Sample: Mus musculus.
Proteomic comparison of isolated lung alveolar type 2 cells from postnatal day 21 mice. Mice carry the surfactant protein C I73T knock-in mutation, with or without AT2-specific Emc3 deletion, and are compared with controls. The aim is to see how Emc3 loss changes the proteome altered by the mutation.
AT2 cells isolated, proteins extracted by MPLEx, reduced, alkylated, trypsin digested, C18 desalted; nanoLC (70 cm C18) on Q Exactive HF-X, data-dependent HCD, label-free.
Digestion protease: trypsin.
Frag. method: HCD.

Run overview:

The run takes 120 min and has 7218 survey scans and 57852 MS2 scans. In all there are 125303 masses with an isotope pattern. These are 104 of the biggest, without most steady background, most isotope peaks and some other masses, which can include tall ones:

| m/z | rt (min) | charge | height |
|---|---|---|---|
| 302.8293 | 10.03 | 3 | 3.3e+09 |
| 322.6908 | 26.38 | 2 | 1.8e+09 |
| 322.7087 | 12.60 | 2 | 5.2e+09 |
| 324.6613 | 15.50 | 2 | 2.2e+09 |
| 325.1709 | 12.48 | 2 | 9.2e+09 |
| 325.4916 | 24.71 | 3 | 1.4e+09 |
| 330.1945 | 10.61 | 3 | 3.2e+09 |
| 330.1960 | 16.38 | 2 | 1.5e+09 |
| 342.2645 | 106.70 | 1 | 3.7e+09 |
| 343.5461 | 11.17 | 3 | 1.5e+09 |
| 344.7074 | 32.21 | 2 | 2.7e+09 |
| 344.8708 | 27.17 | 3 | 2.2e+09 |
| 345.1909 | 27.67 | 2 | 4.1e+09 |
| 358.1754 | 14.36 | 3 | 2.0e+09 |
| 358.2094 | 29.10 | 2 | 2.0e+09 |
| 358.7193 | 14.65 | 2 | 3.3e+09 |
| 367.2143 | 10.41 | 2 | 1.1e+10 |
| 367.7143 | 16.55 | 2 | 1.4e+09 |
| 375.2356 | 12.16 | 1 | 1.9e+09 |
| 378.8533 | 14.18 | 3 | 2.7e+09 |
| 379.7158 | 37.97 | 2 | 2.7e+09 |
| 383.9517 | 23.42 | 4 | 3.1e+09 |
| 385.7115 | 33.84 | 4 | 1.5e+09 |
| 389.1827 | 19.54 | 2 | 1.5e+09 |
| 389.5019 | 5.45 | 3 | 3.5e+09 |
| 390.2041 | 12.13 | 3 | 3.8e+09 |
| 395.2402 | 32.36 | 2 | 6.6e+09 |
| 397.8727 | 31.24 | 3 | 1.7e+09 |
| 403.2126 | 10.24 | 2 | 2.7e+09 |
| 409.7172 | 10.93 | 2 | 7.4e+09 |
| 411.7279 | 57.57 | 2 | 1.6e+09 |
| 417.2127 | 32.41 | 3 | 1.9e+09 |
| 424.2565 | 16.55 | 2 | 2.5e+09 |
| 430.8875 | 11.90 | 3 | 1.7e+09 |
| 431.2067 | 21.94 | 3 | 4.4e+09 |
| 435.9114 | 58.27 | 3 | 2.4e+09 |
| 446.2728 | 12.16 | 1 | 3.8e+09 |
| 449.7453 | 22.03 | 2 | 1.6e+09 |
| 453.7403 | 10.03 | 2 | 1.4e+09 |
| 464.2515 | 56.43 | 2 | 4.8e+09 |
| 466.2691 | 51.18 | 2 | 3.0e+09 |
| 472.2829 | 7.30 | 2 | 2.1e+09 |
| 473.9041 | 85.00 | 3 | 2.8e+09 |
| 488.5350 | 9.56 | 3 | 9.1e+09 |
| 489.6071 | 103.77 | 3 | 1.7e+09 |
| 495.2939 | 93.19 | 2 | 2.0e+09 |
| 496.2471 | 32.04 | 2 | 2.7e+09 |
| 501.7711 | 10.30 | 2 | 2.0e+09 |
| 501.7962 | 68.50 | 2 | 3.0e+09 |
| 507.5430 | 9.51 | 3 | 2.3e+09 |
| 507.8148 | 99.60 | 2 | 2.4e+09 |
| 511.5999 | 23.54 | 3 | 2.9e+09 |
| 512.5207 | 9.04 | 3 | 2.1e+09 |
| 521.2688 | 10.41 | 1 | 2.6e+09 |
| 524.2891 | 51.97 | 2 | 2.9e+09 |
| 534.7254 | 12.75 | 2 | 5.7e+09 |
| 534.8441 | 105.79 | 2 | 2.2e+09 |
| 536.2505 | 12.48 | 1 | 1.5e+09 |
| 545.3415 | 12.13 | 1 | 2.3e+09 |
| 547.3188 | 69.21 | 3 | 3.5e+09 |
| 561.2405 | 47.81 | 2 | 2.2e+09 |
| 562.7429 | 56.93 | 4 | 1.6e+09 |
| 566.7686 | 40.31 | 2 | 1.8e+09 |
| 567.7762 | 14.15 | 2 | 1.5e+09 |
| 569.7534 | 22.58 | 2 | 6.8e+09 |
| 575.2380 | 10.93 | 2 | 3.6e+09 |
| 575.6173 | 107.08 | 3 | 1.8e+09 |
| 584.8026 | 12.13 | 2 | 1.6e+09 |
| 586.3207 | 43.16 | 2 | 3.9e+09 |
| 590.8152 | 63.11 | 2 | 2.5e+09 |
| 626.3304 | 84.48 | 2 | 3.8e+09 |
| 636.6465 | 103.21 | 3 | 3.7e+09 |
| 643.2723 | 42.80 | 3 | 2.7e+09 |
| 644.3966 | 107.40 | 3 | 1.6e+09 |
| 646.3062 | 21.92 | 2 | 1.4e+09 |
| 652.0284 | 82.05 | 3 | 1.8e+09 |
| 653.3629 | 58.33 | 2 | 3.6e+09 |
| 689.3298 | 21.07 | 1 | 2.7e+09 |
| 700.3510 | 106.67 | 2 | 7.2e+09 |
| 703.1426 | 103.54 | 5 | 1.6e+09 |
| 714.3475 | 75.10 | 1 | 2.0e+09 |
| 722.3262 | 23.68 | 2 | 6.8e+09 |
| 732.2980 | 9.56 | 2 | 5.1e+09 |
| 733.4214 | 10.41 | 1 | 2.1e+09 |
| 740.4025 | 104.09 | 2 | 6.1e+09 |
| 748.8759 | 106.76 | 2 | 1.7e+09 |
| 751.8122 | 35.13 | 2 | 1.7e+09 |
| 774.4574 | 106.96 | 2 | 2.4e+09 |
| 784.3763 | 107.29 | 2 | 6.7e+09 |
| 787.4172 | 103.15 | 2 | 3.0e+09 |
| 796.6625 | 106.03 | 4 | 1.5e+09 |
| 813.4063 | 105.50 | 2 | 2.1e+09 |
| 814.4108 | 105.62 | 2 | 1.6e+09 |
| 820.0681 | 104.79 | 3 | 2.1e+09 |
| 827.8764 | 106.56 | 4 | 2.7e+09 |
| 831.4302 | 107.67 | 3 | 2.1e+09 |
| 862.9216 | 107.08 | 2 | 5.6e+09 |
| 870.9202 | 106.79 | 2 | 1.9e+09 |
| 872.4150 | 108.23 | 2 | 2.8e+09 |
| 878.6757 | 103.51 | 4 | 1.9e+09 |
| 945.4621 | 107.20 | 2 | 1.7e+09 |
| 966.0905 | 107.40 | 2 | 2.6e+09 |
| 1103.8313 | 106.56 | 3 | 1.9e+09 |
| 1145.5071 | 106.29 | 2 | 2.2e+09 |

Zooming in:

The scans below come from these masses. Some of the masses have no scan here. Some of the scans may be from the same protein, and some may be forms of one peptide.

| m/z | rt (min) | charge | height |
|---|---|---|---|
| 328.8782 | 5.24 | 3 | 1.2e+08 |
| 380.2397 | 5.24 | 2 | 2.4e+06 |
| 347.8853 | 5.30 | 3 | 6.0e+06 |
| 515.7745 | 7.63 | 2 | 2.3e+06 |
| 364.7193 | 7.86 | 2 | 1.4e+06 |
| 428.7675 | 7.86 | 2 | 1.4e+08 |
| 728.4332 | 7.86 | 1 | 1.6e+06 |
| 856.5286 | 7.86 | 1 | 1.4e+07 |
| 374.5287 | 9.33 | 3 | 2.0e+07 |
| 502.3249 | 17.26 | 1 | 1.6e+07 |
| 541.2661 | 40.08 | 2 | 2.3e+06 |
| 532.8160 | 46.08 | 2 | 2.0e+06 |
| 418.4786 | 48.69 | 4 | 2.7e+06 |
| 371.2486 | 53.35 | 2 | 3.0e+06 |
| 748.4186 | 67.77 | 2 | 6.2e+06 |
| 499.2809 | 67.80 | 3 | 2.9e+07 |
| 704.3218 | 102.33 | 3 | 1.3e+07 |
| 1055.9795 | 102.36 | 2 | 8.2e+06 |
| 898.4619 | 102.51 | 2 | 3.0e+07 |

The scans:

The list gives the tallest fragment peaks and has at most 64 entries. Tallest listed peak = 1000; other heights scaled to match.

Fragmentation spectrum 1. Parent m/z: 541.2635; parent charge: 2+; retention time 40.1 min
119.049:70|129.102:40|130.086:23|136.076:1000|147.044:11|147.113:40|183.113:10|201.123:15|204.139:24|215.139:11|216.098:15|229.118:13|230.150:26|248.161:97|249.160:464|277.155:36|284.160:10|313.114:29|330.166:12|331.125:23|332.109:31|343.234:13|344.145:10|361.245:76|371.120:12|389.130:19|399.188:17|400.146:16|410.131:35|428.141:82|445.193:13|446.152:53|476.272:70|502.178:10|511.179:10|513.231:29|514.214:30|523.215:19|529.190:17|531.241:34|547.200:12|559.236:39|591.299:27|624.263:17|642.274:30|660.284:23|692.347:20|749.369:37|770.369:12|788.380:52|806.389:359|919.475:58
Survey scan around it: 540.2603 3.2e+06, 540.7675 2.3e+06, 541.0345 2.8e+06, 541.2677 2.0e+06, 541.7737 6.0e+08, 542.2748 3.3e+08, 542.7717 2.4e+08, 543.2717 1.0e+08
Assignments:
* 147.11 = y1+
* 248.16 = y2+
* 523.22 = y4+
* 230.15 = b2+
* 343.23 = b3+
* 129.10 = y1-H2O+
* 130.09 = y1-NH3+
Putative peptide: KTLESDC[+57.0215]TK (90%)
Further peaks fit a co-eluting peptide: YLGGTDDLTK [z=2] - b2+ 277.16, y3+ 361.25, y4+ 476.27, y5+ 591.30, y6+ 692.35, y7+ 749.37, y8+ 806.39, y9+ 919.48

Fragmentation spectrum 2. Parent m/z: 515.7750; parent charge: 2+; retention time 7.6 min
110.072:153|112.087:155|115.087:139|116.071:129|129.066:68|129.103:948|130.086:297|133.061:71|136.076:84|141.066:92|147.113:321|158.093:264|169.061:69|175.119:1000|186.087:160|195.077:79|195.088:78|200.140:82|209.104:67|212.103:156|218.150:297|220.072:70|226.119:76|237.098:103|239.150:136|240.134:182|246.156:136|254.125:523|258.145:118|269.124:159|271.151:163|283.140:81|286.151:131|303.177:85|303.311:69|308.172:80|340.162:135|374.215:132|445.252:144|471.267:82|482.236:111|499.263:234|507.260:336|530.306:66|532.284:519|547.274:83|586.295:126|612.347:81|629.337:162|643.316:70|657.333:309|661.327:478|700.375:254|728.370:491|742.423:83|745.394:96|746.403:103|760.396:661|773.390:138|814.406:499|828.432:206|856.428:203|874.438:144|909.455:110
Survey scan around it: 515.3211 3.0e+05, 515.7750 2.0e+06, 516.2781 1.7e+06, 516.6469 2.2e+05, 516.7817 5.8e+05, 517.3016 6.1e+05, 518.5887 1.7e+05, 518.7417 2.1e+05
Assignments:
* 175.12 = y1+
* 303.18 = y2+
* 374.22 = y3+
* 445.25 = y4+
* 532.28 = y5+
* 661.33 = y6+
* 760.40 = y7+
* 271.15 = b2+
* 499.26 = b4+
* 586.30 = b5+
* 657.33 = b6+
* 728.37 = b7+
* 856.43 = b8+
* 158.09 = y1-NH3+
* 286.15 = y2-NH3+
* 643.32 = y6-H2O+
* 254.13 = b2-NH3+
* 482.24 = b4-NH3+
* 471.27 = a4+
* 629.34 = a6+
* 700.38 = a7+
* 828.43 = a8+
* 507.26 = p-NH3++
* 112.09 = imm. R-NH3
Putative peptide: NRVESAAQR (99%)

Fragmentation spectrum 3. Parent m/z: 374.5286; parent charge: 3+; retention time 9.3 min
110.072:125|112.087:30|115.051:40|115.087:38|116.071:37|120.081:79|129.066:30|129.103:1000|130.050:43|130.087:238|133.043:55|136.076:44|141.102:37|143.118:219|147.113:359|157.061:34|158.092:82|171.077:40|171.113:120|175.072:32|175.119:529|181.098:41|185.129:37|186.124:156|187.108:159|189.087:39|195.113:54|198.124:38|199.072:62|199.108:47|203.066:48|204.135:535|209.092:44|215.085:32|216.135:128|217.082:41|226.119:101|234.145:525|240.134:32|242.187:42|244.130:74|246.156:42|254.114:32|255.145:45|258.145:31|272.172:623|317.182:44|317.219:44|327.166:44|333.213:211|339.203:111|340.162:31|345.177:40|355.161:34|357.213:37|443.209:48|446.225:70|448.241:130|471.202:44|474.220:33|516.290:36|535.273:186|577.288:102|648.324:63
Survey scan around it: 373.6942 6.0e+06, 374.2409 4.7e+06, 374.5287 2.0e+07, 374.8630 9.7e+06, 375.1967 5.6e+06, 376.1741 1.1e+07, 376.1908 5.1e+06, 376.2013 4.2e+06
Assignments:
* 147.11 = y1+
* 234.15 = y2+
* 333.21 = y3+
* 448.24 = y4+
* 535.27 = y5+
* 242.19 = b2+
* 357.21 = b3+
* 129.10 = y1-H2O+
* 130.09 = y1-NH3+
* 216.14 = y2-H2O+
* 339.20 = b3-H2O+
* 327.17 = int(KDT-H2O)
* 345.18 = int(KDT)
* 474.22 = int(KDTE)
Putative peptide: LKDTESDVSK (99%)

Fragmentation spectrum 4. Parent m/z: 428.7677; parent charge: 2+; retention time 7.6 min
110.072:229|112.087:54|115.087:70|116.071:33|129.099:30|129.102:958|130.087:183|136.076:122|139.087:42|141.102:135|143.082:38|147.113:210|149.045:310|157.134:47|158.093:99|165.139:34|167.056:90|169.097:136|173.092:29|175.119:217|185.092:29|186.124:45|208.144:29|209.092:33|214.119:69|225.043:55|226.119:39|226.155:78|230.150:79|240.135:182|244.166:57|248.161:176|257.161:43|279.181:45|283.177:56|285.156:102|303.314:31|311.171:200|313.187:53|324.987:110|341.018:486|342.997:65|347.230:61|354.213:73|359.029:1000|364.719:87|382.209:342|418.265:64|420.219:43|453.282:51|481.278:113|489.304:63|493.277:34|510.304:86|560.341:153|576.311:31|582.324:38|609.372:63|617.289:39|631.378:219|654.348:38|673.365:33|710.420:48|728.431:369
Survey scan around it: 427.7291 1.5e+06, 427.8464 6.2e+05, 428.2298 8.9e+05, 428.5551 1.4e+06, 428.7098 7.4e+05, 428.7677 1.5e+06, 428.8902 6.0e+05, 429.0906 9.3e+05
Assignments:
* 147.11 = y1+
* 248.16 = y2+
* 347.23 = y3+
* 418.27 = y4+
* 489.30 = y5+
* 560.34 = y6+
* 631.38 = y7+
* 728.43 = y8+
* 364.72 = y8++
* 226.16 = b2+
* 510.30 = b6+
* 609.37 = b7+
* 710.42 = b8+
* 129.10 = y1-H2O+
* 130.09 = y1-NH3+
* 230.15 = y2-H2O+
* 208.14 = b2-H2O+
* 279.18 = b3-H2O+
* 493.28 = b6-NH3+
* 214.12 = int(AAA)
* 240.14 = int(PAA)
* 285.16 = int(AAAA)
* 311.17 = int(PAAA)
* 313.19 = int(AAAV)
* 382.21 = int(PAAAA)
* 481.28 = int(PAAAAV)
Putative peptide: KPAAAAVTK (99%)

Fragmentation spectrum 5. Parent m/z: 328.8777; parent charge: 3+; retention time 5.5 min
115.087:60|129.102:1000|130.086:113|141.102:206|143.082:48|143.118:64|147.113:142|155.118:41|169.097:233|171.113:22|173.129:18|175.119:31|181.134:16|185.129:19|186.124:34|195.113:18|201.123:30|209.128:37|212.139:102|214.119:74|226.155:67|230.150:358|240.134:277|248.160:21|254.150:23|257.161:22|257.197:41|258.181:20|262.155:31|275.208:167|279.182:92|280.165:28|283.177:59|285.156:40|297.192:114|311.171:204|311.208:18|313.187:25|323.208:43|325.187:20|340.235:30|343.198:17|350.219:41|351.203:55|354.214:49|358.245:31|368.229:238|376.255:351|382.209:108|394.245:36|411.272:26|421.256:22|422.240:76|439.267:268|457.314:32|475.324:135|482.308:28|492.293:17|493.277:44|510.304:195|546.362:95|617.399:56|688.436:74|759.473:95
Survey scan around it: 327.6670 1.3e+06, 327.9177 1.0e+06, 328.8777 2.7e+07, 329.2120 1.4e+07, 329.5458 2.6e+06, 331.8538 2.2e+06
Against scan 4, the neutral mass is about 128.09 Da heavier. Shared peaks include that scan's b2+, b6+ and y1+. Moved by the same mass: scan 4's y2+ to 376.26 (y3+ here), y3+ to 475.32 (y4+ here), y4+ to 546.36 (y5+ here), y5+ to 617.40 (y6+ here), y6+ to 688.44 (y7+ here).
Assignments:
* 147.11 = y1+
* 275.21 = y2+
* 376.26 = y3+
* 475.32 = y4+
* 546.36 = y5+
* 617.40 = y6+
* 688.44 = y7+
* 230.15 = y7+++
* 759.47 = y8+
* 226.16 = b2+
* 297.19 = b3+
* 368.23 = b4+
* 439.27 = b5+
* 510.30 = b6+
* 129.10 = y1-H2O+
* 130.09 = y1-NH3+
* 257.20 = y2-H2O+
* 258.18 = y2-NH3+
* 358.25 = y3-H2O+
* 457.31 = y4-H2O+
* 209.13 = b2-NH3+
* 279.18 = b3-H2O+
* 280.17 = b3-NH3+
* 350.22 = b4-H2O+
* 351.20 = b4-NH3+
* 421.26 = b5-H2O+
* 422.24 = b5-NH3+
* 492.29 = b6-H2O+
* 493.28 = b6-NH3+
* 340.24 = a4+
* 411.27 = a5+
* 482.31 = a6+
* 115.09 = int(AA-CO)
* 141.10 = int(PA-CO)
* 143.08 = int(AA)
* 143.12 = int(AV-CO)
* 169.10 = int(PA)
* 171.11 = int(AV)
* 173.13 = int(VT-CO)
* 201.12 = int(VT)
* 214.12 = int(AAA)
* 240.13 = int(PAA)
* 285.16 = int(AAAA)
* 311.17 = int(PAAA)
* 313.19 = int(AAAV)
* 343.20 = int(AAVT)
* 382.21 = int(PAAAA)
Putative peptide: KPAAAAVTKK (90%)

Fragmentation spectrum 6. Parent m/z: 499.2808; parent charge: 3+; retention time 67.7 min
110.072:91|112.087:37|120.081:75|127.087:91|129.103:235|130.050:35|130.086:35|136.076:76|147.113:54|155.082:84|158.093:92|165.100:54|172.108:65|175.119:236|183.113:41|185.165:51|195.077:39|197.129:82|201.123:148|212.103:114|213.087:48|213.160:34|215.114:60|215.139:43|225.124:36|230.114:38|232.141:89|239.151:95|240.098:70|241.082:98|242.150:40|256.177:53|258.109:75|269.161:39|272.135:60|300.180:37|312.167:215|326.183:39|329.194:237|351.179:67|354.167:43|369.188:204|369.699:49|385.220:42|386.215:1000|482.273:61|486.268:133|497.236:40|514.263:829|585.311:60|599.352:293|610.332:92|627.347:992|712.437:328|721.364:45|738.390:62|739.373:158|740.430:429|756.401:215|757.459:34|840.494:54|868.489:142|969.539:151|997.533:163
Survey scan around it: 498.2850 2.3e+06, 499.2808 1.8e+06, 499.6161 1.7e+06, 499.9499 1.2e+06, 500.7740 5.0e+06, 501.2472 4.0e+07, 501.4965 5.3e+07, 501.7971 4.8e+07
Assignments:
* 175.12 = y1+
* 232.14 = y2+
* 329.19 = y3+
* 165.10 = y3++
* 386.22 = y4+
* 756.40 = y7+
* 256.18 = b2+
* 385.22 = b3+
* 514.26 = b4+
* 627.35 = b5+
* 740.43 = b6+
* 868.49 = b7+
* 997.53 = b8+
* 158.09 = y1-NH3+
* 215.11 = y2-NH3+
* 312.17 = y3-NH3+
* 369.19 = y4-NH3+
* 482.27 = y5-NH3+
* 610.33 = y6-H2O+
* 738.39 = y7-H2O+
* 739.37 = y7-NH3+
* 369.70 = y7-H2O++
* 239.15 = b2-NH3+
* 120.08 = b2-NH3++
* 497.24 = b4-NH3+
* 486.27 = a4+
* 599.35 = a5+
* 712.44 = a6+
* 840.49 = a7+
* 969.54 = a8+
* 127.09 = int(GP-CO)
* 155.08 = int(GP)
* 212.10 = int(GPG)
* 230.11 = int(QE-CO)
* 240.10 = int(QE-H2O)
* 242.15 = int(IQ)
* 258.11 = int(QE)
* 112.09 = imm. R-NH3
Putative peptide: VREELIQELGPGR (99%)

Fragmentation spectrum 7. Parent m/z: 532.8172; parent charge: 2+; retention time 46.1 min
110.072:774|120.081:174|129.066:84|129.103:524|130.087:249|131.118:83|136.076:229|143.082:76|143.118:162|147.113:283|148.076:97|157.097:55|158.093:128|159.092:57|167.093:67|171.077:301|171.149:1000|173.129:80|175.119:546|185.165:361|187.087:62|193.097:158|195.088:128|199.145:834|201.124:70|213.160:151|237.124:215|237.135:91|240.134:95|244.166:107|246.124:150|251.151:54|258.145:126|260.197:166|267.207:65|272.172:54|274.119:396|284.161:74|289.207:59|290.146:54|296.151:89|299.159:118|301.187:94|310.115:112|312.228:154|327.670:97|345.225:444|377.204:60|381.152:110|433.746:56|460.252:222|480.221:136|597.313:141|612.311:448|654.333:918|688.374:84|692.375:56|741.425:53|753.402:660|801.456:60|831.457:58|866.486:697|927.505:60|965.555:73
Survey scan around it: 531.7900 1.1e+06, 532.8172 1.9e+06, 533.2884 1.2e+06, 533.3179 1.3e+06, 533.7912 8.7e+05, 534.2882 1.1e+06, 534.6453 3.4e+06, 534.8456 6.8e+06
Assignments:
* 175.12 = y1+
* 345.23 = y3+
* 460.25 = y4+
* 597.31 = y5+
* 299.16 = y5++
* 654.33 = y6+
* 327.67 = y6++
* 753.40 = y7+
* 377.20 = y7++
* 866.49 = y8+
* 433.75 = y8++
* 965.56 = y9+
* 199.15 = b2+
* 312.23 = b3+
* 158.09 = y1-NH3+
* 171.15 = a2+
* 129.10 = int(VG-CO)
* 157.10 = int(VG)
* 167.09 = int(GH-CO)
* 185.17 = int(VL-CO)
* 195.09 = int(GH)
* 213.16 = int(VL)
* 310.12 = int(GHD)
* 381.15 = int(GHDA)
* 110.07 = imm. H
Putative peptide: VVLVGHDAVR (99%)

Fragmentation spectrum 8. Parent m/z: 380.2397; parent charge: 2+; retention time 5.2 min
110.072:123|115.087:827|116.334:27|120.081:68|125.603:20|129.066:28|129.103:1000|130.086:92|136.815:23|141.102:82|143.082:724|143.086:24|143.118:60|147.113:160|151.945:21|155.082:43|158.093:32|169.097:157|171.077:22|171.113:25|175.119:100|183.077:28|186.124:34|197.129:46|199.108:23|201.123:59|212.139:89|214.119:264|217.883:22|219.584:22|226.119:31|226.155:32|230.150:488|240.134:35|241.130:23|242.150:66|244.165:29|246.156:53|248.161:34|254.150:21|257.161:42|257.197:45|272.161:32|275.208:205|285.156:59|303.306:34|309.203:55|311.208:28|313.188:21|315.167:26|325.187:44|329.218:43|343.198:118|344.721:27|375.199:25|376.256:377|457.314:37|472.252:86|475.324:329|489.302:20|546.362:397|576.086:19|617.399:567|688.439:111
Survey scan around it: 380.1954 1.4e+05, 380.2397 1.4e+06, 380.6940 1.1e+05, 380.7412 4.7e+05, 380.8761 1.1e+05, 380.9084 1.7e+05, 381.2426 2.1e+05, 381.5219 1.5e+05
Compared with scan 5, this peptide measures about 225.15 Da lighter. The two peak together, so the shorter may have broken off the longer in the ion source. Recurring here: scan 5's y1+, y2+, y3+, y4+, y5+, y6+ and y7+. Shifted by that mass: scan 5's b4+ to 143.08 (b2+ here), b5+ to 214.12 (b3+ here), b6+ to 285.16 (b4+ here).
Assignments:
* 147.11 = y1+
* 275.21 = y2+
* 376.26 = y3+
* 475.32 = y4+
* 546.36 = y5+
* 617.40 = y6+
* 309.20 = y6++
* 688.44 = y7+
* 344.72 = y7++
* 143.08 = b2+
* 214.12 = b3+
* 285.16 = b4+
* 129.10 = y1-H2O+
* 130.09 = y1-NH3+
* 257.20 = y2-H2O+
* 457.31 = y4-H2O+
* 115.09 = a2+
* 186.12 = a3+
* 257.16 = a4+
* 143.12 = int(AV-CO)
* 171.11 = int(AV)
* 201.12 = int(VT)
* 212.14 = int(TK-H2O)
* 230.15 = int(TK)
* 242.15 = int(AAV)
* 254.15 = int(AVT-H2O)
* 272.16 = int(AVT)
* 311.21 = int(VTK-H2O)
* 313.19 = int(AAAV)
* 329.22 = int(VTK)
* 343.20 = int(AAVT)
Putative peptide: AAAAVTKK (99%)

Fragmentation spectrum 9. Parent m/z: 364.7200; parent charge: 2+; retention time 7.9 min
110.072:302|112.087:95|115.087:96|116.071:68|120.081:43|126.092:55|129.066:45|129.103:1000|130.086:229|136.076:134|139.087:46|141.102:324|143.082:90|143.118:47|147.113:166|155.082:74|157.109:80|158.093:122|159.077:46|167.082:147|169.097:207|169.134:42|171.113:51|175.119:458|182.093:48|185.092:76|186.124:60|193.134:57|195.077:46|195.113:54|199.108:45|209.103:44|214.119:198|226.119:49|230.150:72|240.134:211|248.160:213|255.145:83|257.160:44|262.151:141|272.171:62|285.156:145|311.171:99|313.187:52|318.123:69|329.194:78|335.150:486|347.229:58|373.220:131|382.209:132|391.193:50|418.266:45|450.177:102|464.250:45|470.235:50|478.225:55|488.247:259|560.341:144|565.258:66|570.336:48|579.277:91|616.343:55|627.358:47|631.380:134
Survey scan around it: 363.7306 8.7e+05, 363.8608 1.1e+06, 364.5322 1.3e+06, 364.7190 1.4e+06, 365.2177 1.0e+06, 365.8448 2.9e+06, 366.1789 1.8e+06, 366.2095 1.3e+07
Compared with scan 4, this peptide measures about 128.10 Da lighter. Shared peaks include that scan's y1+, y2+, y3+, y4+, y6+ and y7+. Moved by the same mass: that scan's b6+ to 382.21 (b5+ here).
Assignments:
* 147.11 = y1+
* 248.16 = y2+
* 347.23 = y3+
* 418.27 = y4+
* 560.34 = y6+
* 631.38 = y7+
* 169.10 = b2+
* 240.13 = b3+
* 311.17 = b4+
* 382.21 = b5+
* 129.10 = y1-H2O+
* 130.09 = y1-NH3+
* 230.15 = y2-H2O+
* 141.10 = a2+
* 214.12 = int(AAA)
* 285.16 = int(AAAA)
* 313.19 = int(AAAV)
Putative peptide: PAAAAVTK (99%)

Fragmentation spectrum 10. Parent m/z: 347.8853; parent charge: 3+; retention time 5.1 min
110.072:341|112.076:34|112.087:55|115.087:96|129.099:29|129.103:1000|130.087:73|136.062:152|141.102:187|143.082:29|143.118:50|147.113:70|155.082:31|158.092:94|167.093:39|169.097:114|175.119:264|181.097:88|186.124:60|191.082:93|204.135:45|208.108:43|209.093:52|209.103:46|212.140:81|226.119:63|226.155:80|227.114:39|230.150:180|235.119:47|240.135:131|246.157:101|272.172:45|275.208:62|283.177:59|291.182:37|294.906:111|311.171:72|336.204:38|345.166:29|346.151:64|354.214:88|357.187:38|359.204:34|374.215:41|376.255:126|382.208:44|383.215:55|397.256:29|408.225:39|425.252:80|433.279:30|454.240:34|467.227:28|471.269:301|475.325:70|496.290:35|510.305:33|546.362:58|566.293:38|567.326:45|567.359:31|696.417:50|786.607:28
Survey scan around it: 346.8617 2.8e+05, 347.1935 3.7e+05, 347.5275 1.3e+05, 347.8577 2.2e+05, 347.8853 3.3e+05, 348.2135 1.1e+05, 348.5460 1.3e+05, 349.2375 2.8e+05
Compared with scan 5, this peptide measures about 57.02 Da heavier. The peaks in common include that scan's y1+, y2+, y3+, y4+, y5+ and y7+++. Moved by the same mass: that scan's b2+ to 283.18, b3+ to 354.21, b4+ to 425.25, b5+ to 496.29, b6+ to 567.33.
Assignments:
* 147.11 = y1+
* 275.21 = y2+
* 376.26 = y3+
* 475.33 = y4+
* 546.36 = y5+
* 230.15 = y7+++
* 283.18 = b2+
* 354.21 = b3+
* 425.25 = b4+
* 496.29 = b5+
* 567.33 = b6+
* 129.10 = y1-H2O+
* 130.09 = y1-NH3+
* 336.20 = b3-H2O+
* 169.10 = b3-NH3++
* 408.23 = b4-NH3+
* 240.14 = b5-NH3++
* 397.26 = a4+
Putative peptide: K[+57.0215]PAAAAVTKK (70%); [+57.0215]-KPAAAAVTKK (15%)
The fragments leave the site open.

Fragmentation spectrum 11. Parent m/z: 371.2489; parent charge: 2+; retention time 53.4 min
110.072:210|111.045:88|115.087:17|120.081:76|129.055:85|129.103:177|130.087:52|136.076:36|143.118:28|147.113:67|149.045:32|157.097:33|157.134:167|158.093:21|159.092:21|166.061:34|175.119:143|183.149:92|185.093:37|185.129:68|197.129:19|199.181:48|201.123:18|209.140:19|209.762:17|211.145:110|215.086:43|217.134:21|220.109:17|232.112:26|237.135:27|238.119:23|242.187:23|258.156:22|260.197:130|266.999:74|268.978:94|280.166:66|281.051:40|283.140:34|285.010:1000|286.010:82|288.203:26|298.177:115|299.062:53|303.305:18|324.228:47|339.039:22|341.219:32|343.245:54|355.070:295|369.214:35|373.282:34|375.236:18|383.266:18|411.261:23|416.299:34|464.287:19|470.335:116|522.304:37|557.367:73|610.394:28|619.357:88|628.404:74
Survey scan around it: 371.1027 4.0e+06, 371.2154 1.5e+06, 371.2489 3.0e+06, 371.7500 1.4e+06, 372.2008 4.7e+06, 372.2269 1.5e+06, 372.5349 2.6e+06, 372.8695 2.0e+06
Assignments:
* 147.11 = y1+
* 260.20 = y2+
* 373.28 = y3+
* 470.34 = y4+
* 557.37 = y5+
* 628.40 = y6+
* 185.13 = b2+
* 369.21 = b4+
* 129.10 = y1-H2O+
* 130.09 = y1-NH3+
* 242.19 = y2-H2O+
* 610.39 = y6-H2O+
* 464.29 = b5-H2O+
* 157.13 = a2+
* 341.22 = a4+
Putative peptide: LASPLLK (99%)

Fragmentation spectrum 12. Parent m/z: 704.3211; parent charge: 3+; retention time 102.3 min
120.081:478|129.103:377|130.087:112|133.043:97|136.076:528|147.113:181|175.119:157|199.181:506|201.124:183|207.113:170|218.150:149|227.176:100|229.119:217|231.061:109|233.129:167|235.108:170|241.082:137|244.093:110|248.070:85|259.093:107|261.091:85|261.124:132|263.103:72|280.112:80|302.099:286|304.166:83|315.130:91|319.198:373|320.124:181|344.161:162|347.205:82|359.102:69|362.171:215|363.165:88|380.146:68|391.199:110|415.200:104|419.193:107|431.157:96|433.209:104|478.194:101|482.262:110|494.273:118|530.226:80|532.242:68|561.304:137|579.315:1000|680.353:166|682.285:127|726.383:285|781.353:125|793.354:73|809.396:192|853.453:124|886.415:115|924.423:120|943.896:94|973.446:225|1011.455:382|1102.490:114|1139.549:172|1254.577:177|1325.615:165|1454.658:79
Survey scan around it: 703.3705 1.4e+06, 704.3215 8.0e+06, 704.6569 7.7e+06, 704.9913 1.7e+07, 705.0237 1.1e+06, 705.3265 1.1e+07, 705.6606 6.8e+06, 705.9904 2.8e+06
Assignments:
* 147.11 = y1+
* 218.15 = y2+
* 319.20 = y3+
* 482.26 = y4+
* 579.32 = y5+
* 726.38 = y6+
* 886.42 = y7+
* 973.45 = y8+
* 1102.49 = y9+
* 235.11 = b2+
* 363.17 = b3+
* 478.19 = b4+
* 682.29 = b6+
* 781.35 = b7+
* 129.10 = y1-H2O+
* 130.09 = y1-NH3+
* 201.12 = y2-NH3+
* 561.30 = y5-H2O+
* 207.11 = a2+
* 229.12 = int(VE)
* 233.13 = int(PY-CO)
* 241.08 = int(EE-H2O)
* 244.09 = int(QD)
* 248.07 = int(SC[+57.0215])
* 259.09 = int(EE)
* 261.12 = int(PY)
* 263.10 = int(DF)
* 304.17 = int(FGV)
* 315.13 = int(AQD)
* 320.12 = int(DFG)
* 344.16 = int(PYT-H2O)
* 362.17 = int(PYT)
* 419.19 = int(DFGV)
* 433.21 = int(PYTA)
* 120.08 = imm. F
* 133.04 = imm. C(cam)
* 136.08 = imm. Y
Putative peptide: YAQDFGVVEESC[+57.0215]FPYTAK (99%)
Further peaks fit a co-eluting peptide: LLDDAMEADKSDEWFATR [z=3] - y1+ 175.12, b2+ 227.18, y3+ 347.21, y4+ 494.27, y5+ 680.35, y6+ 809.40, y7+ 924.42, y8+ 1011.46, y9+ 1139.55, y10+ 1254.58, y11+ 1325.62, y12+ 1454.66

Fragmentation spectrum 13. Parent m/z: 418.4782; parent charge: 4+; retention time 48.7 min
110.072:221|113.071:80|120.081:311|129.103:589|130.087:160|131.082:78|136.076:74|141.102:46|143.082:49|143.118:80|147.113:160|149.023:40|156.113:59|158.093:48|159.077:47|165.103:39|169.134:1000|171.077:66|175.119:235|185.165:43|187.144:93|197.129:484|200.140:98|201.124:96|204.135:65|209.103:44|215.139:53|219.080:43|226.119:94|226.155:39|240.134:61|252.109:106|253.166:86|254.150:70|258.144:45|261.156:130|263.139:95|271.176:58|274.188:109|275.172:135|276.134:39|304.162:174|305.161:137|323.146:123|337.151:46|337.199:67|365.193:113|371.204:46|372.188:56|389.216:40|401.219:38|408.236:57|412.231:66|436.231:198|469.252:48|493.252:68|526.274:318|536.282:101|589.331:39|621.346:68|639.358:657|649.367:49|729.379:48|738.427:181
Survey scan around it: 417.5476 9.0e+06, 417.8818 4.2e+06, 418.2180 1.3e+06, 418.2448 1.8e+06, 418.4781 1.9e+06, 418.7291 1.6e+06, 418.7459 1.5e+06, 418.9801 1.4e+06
Assignments:
* 147.11 = y1+
* 261.16 = y2+
* 131.08 = y2++
* 389.22 = y3+
* 536.28 = y4+
* 649.37 = y5+
* 129.10 = y1-H2O+
* 130.09 = y1-NH3+
* 371.20 = y3-H2O+
* 372.19 = y3-NH3+
* 254.15 = b3-H2O+
* 143.12 = a2+
* 110.07 = imm. H
* 120.08 = imm. F
Putative peptide: IGTLEKEHNIFQNK (90%)

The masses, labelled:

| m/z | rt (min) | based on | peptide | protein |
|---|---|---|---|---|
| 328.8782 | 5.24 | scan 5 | KPAAAAVTKK | H1-2 |
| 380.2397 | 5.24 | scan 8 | AAAAVTKK | H1-2 |
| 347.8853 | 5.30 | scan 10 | K[+57.0215]PAAAAVTKK (site uncertain) | H1-2 |
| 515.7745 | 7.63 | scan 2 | NRVESAAQR | Rap1gap |
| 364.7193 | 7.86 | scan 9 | PAAAAVTK | H1-2 |
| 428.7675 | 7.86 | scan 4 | KPAAAAVTK | H1-2 |
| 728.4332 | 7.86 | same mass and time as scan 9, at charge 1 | PAAAAVTK | H1-2 |
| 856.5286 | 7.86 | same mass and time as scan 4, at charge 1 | KPAAAAVTK | H1-2 |
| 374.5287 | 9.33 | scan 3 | LKDTESDVSK | Ktn1 |
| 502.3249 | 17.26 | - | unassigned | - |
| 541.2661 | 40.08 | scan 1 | KTLESDC[+57.0215]TK | Cog4 |
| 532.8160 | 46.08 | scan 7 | VVLVGHDAVR | Cyp2s1 |
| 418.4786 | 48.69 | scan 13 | IGTLEKEHNIFQNK | Ktn1 |
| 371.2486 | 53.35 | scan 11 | LASPLLK | Aldh18a1 |
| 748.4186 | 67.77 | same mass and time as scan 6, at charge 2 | VREELIQELGPGR | Cyp2s1 |
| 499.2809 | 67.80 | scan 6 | VREELIQELGPGR | Cyp2s1 |
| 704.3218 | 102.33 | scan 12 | YAQDFGVVEESC[+57.0215]FPYTAK | Ctsc |
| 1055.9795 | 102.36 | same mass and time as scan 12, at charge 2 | YAQDFGVVEESC[+57.0215]FPYTAK | Ctsc |
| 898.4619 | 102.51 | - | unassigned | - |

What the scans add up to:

- Scans 3 and 13: 2 peptides of Kinectin (Ktn1, Q61595). These scans cover residues 383-396 and 929-938 of its 1327 residues.
- Scans 4, 5, 8, 9 and 10: 4 peptides of Histone H1.2 (H1-2, P15864). These scans cover residues 160-169 of its 212 residues.
- Scans 6 and 7: 2 peptides of Cytochrome P450 2S1 (Cyp2s1, Q9DBX6). These scans cover residues 80-89 and 329-341 of its 501 residues.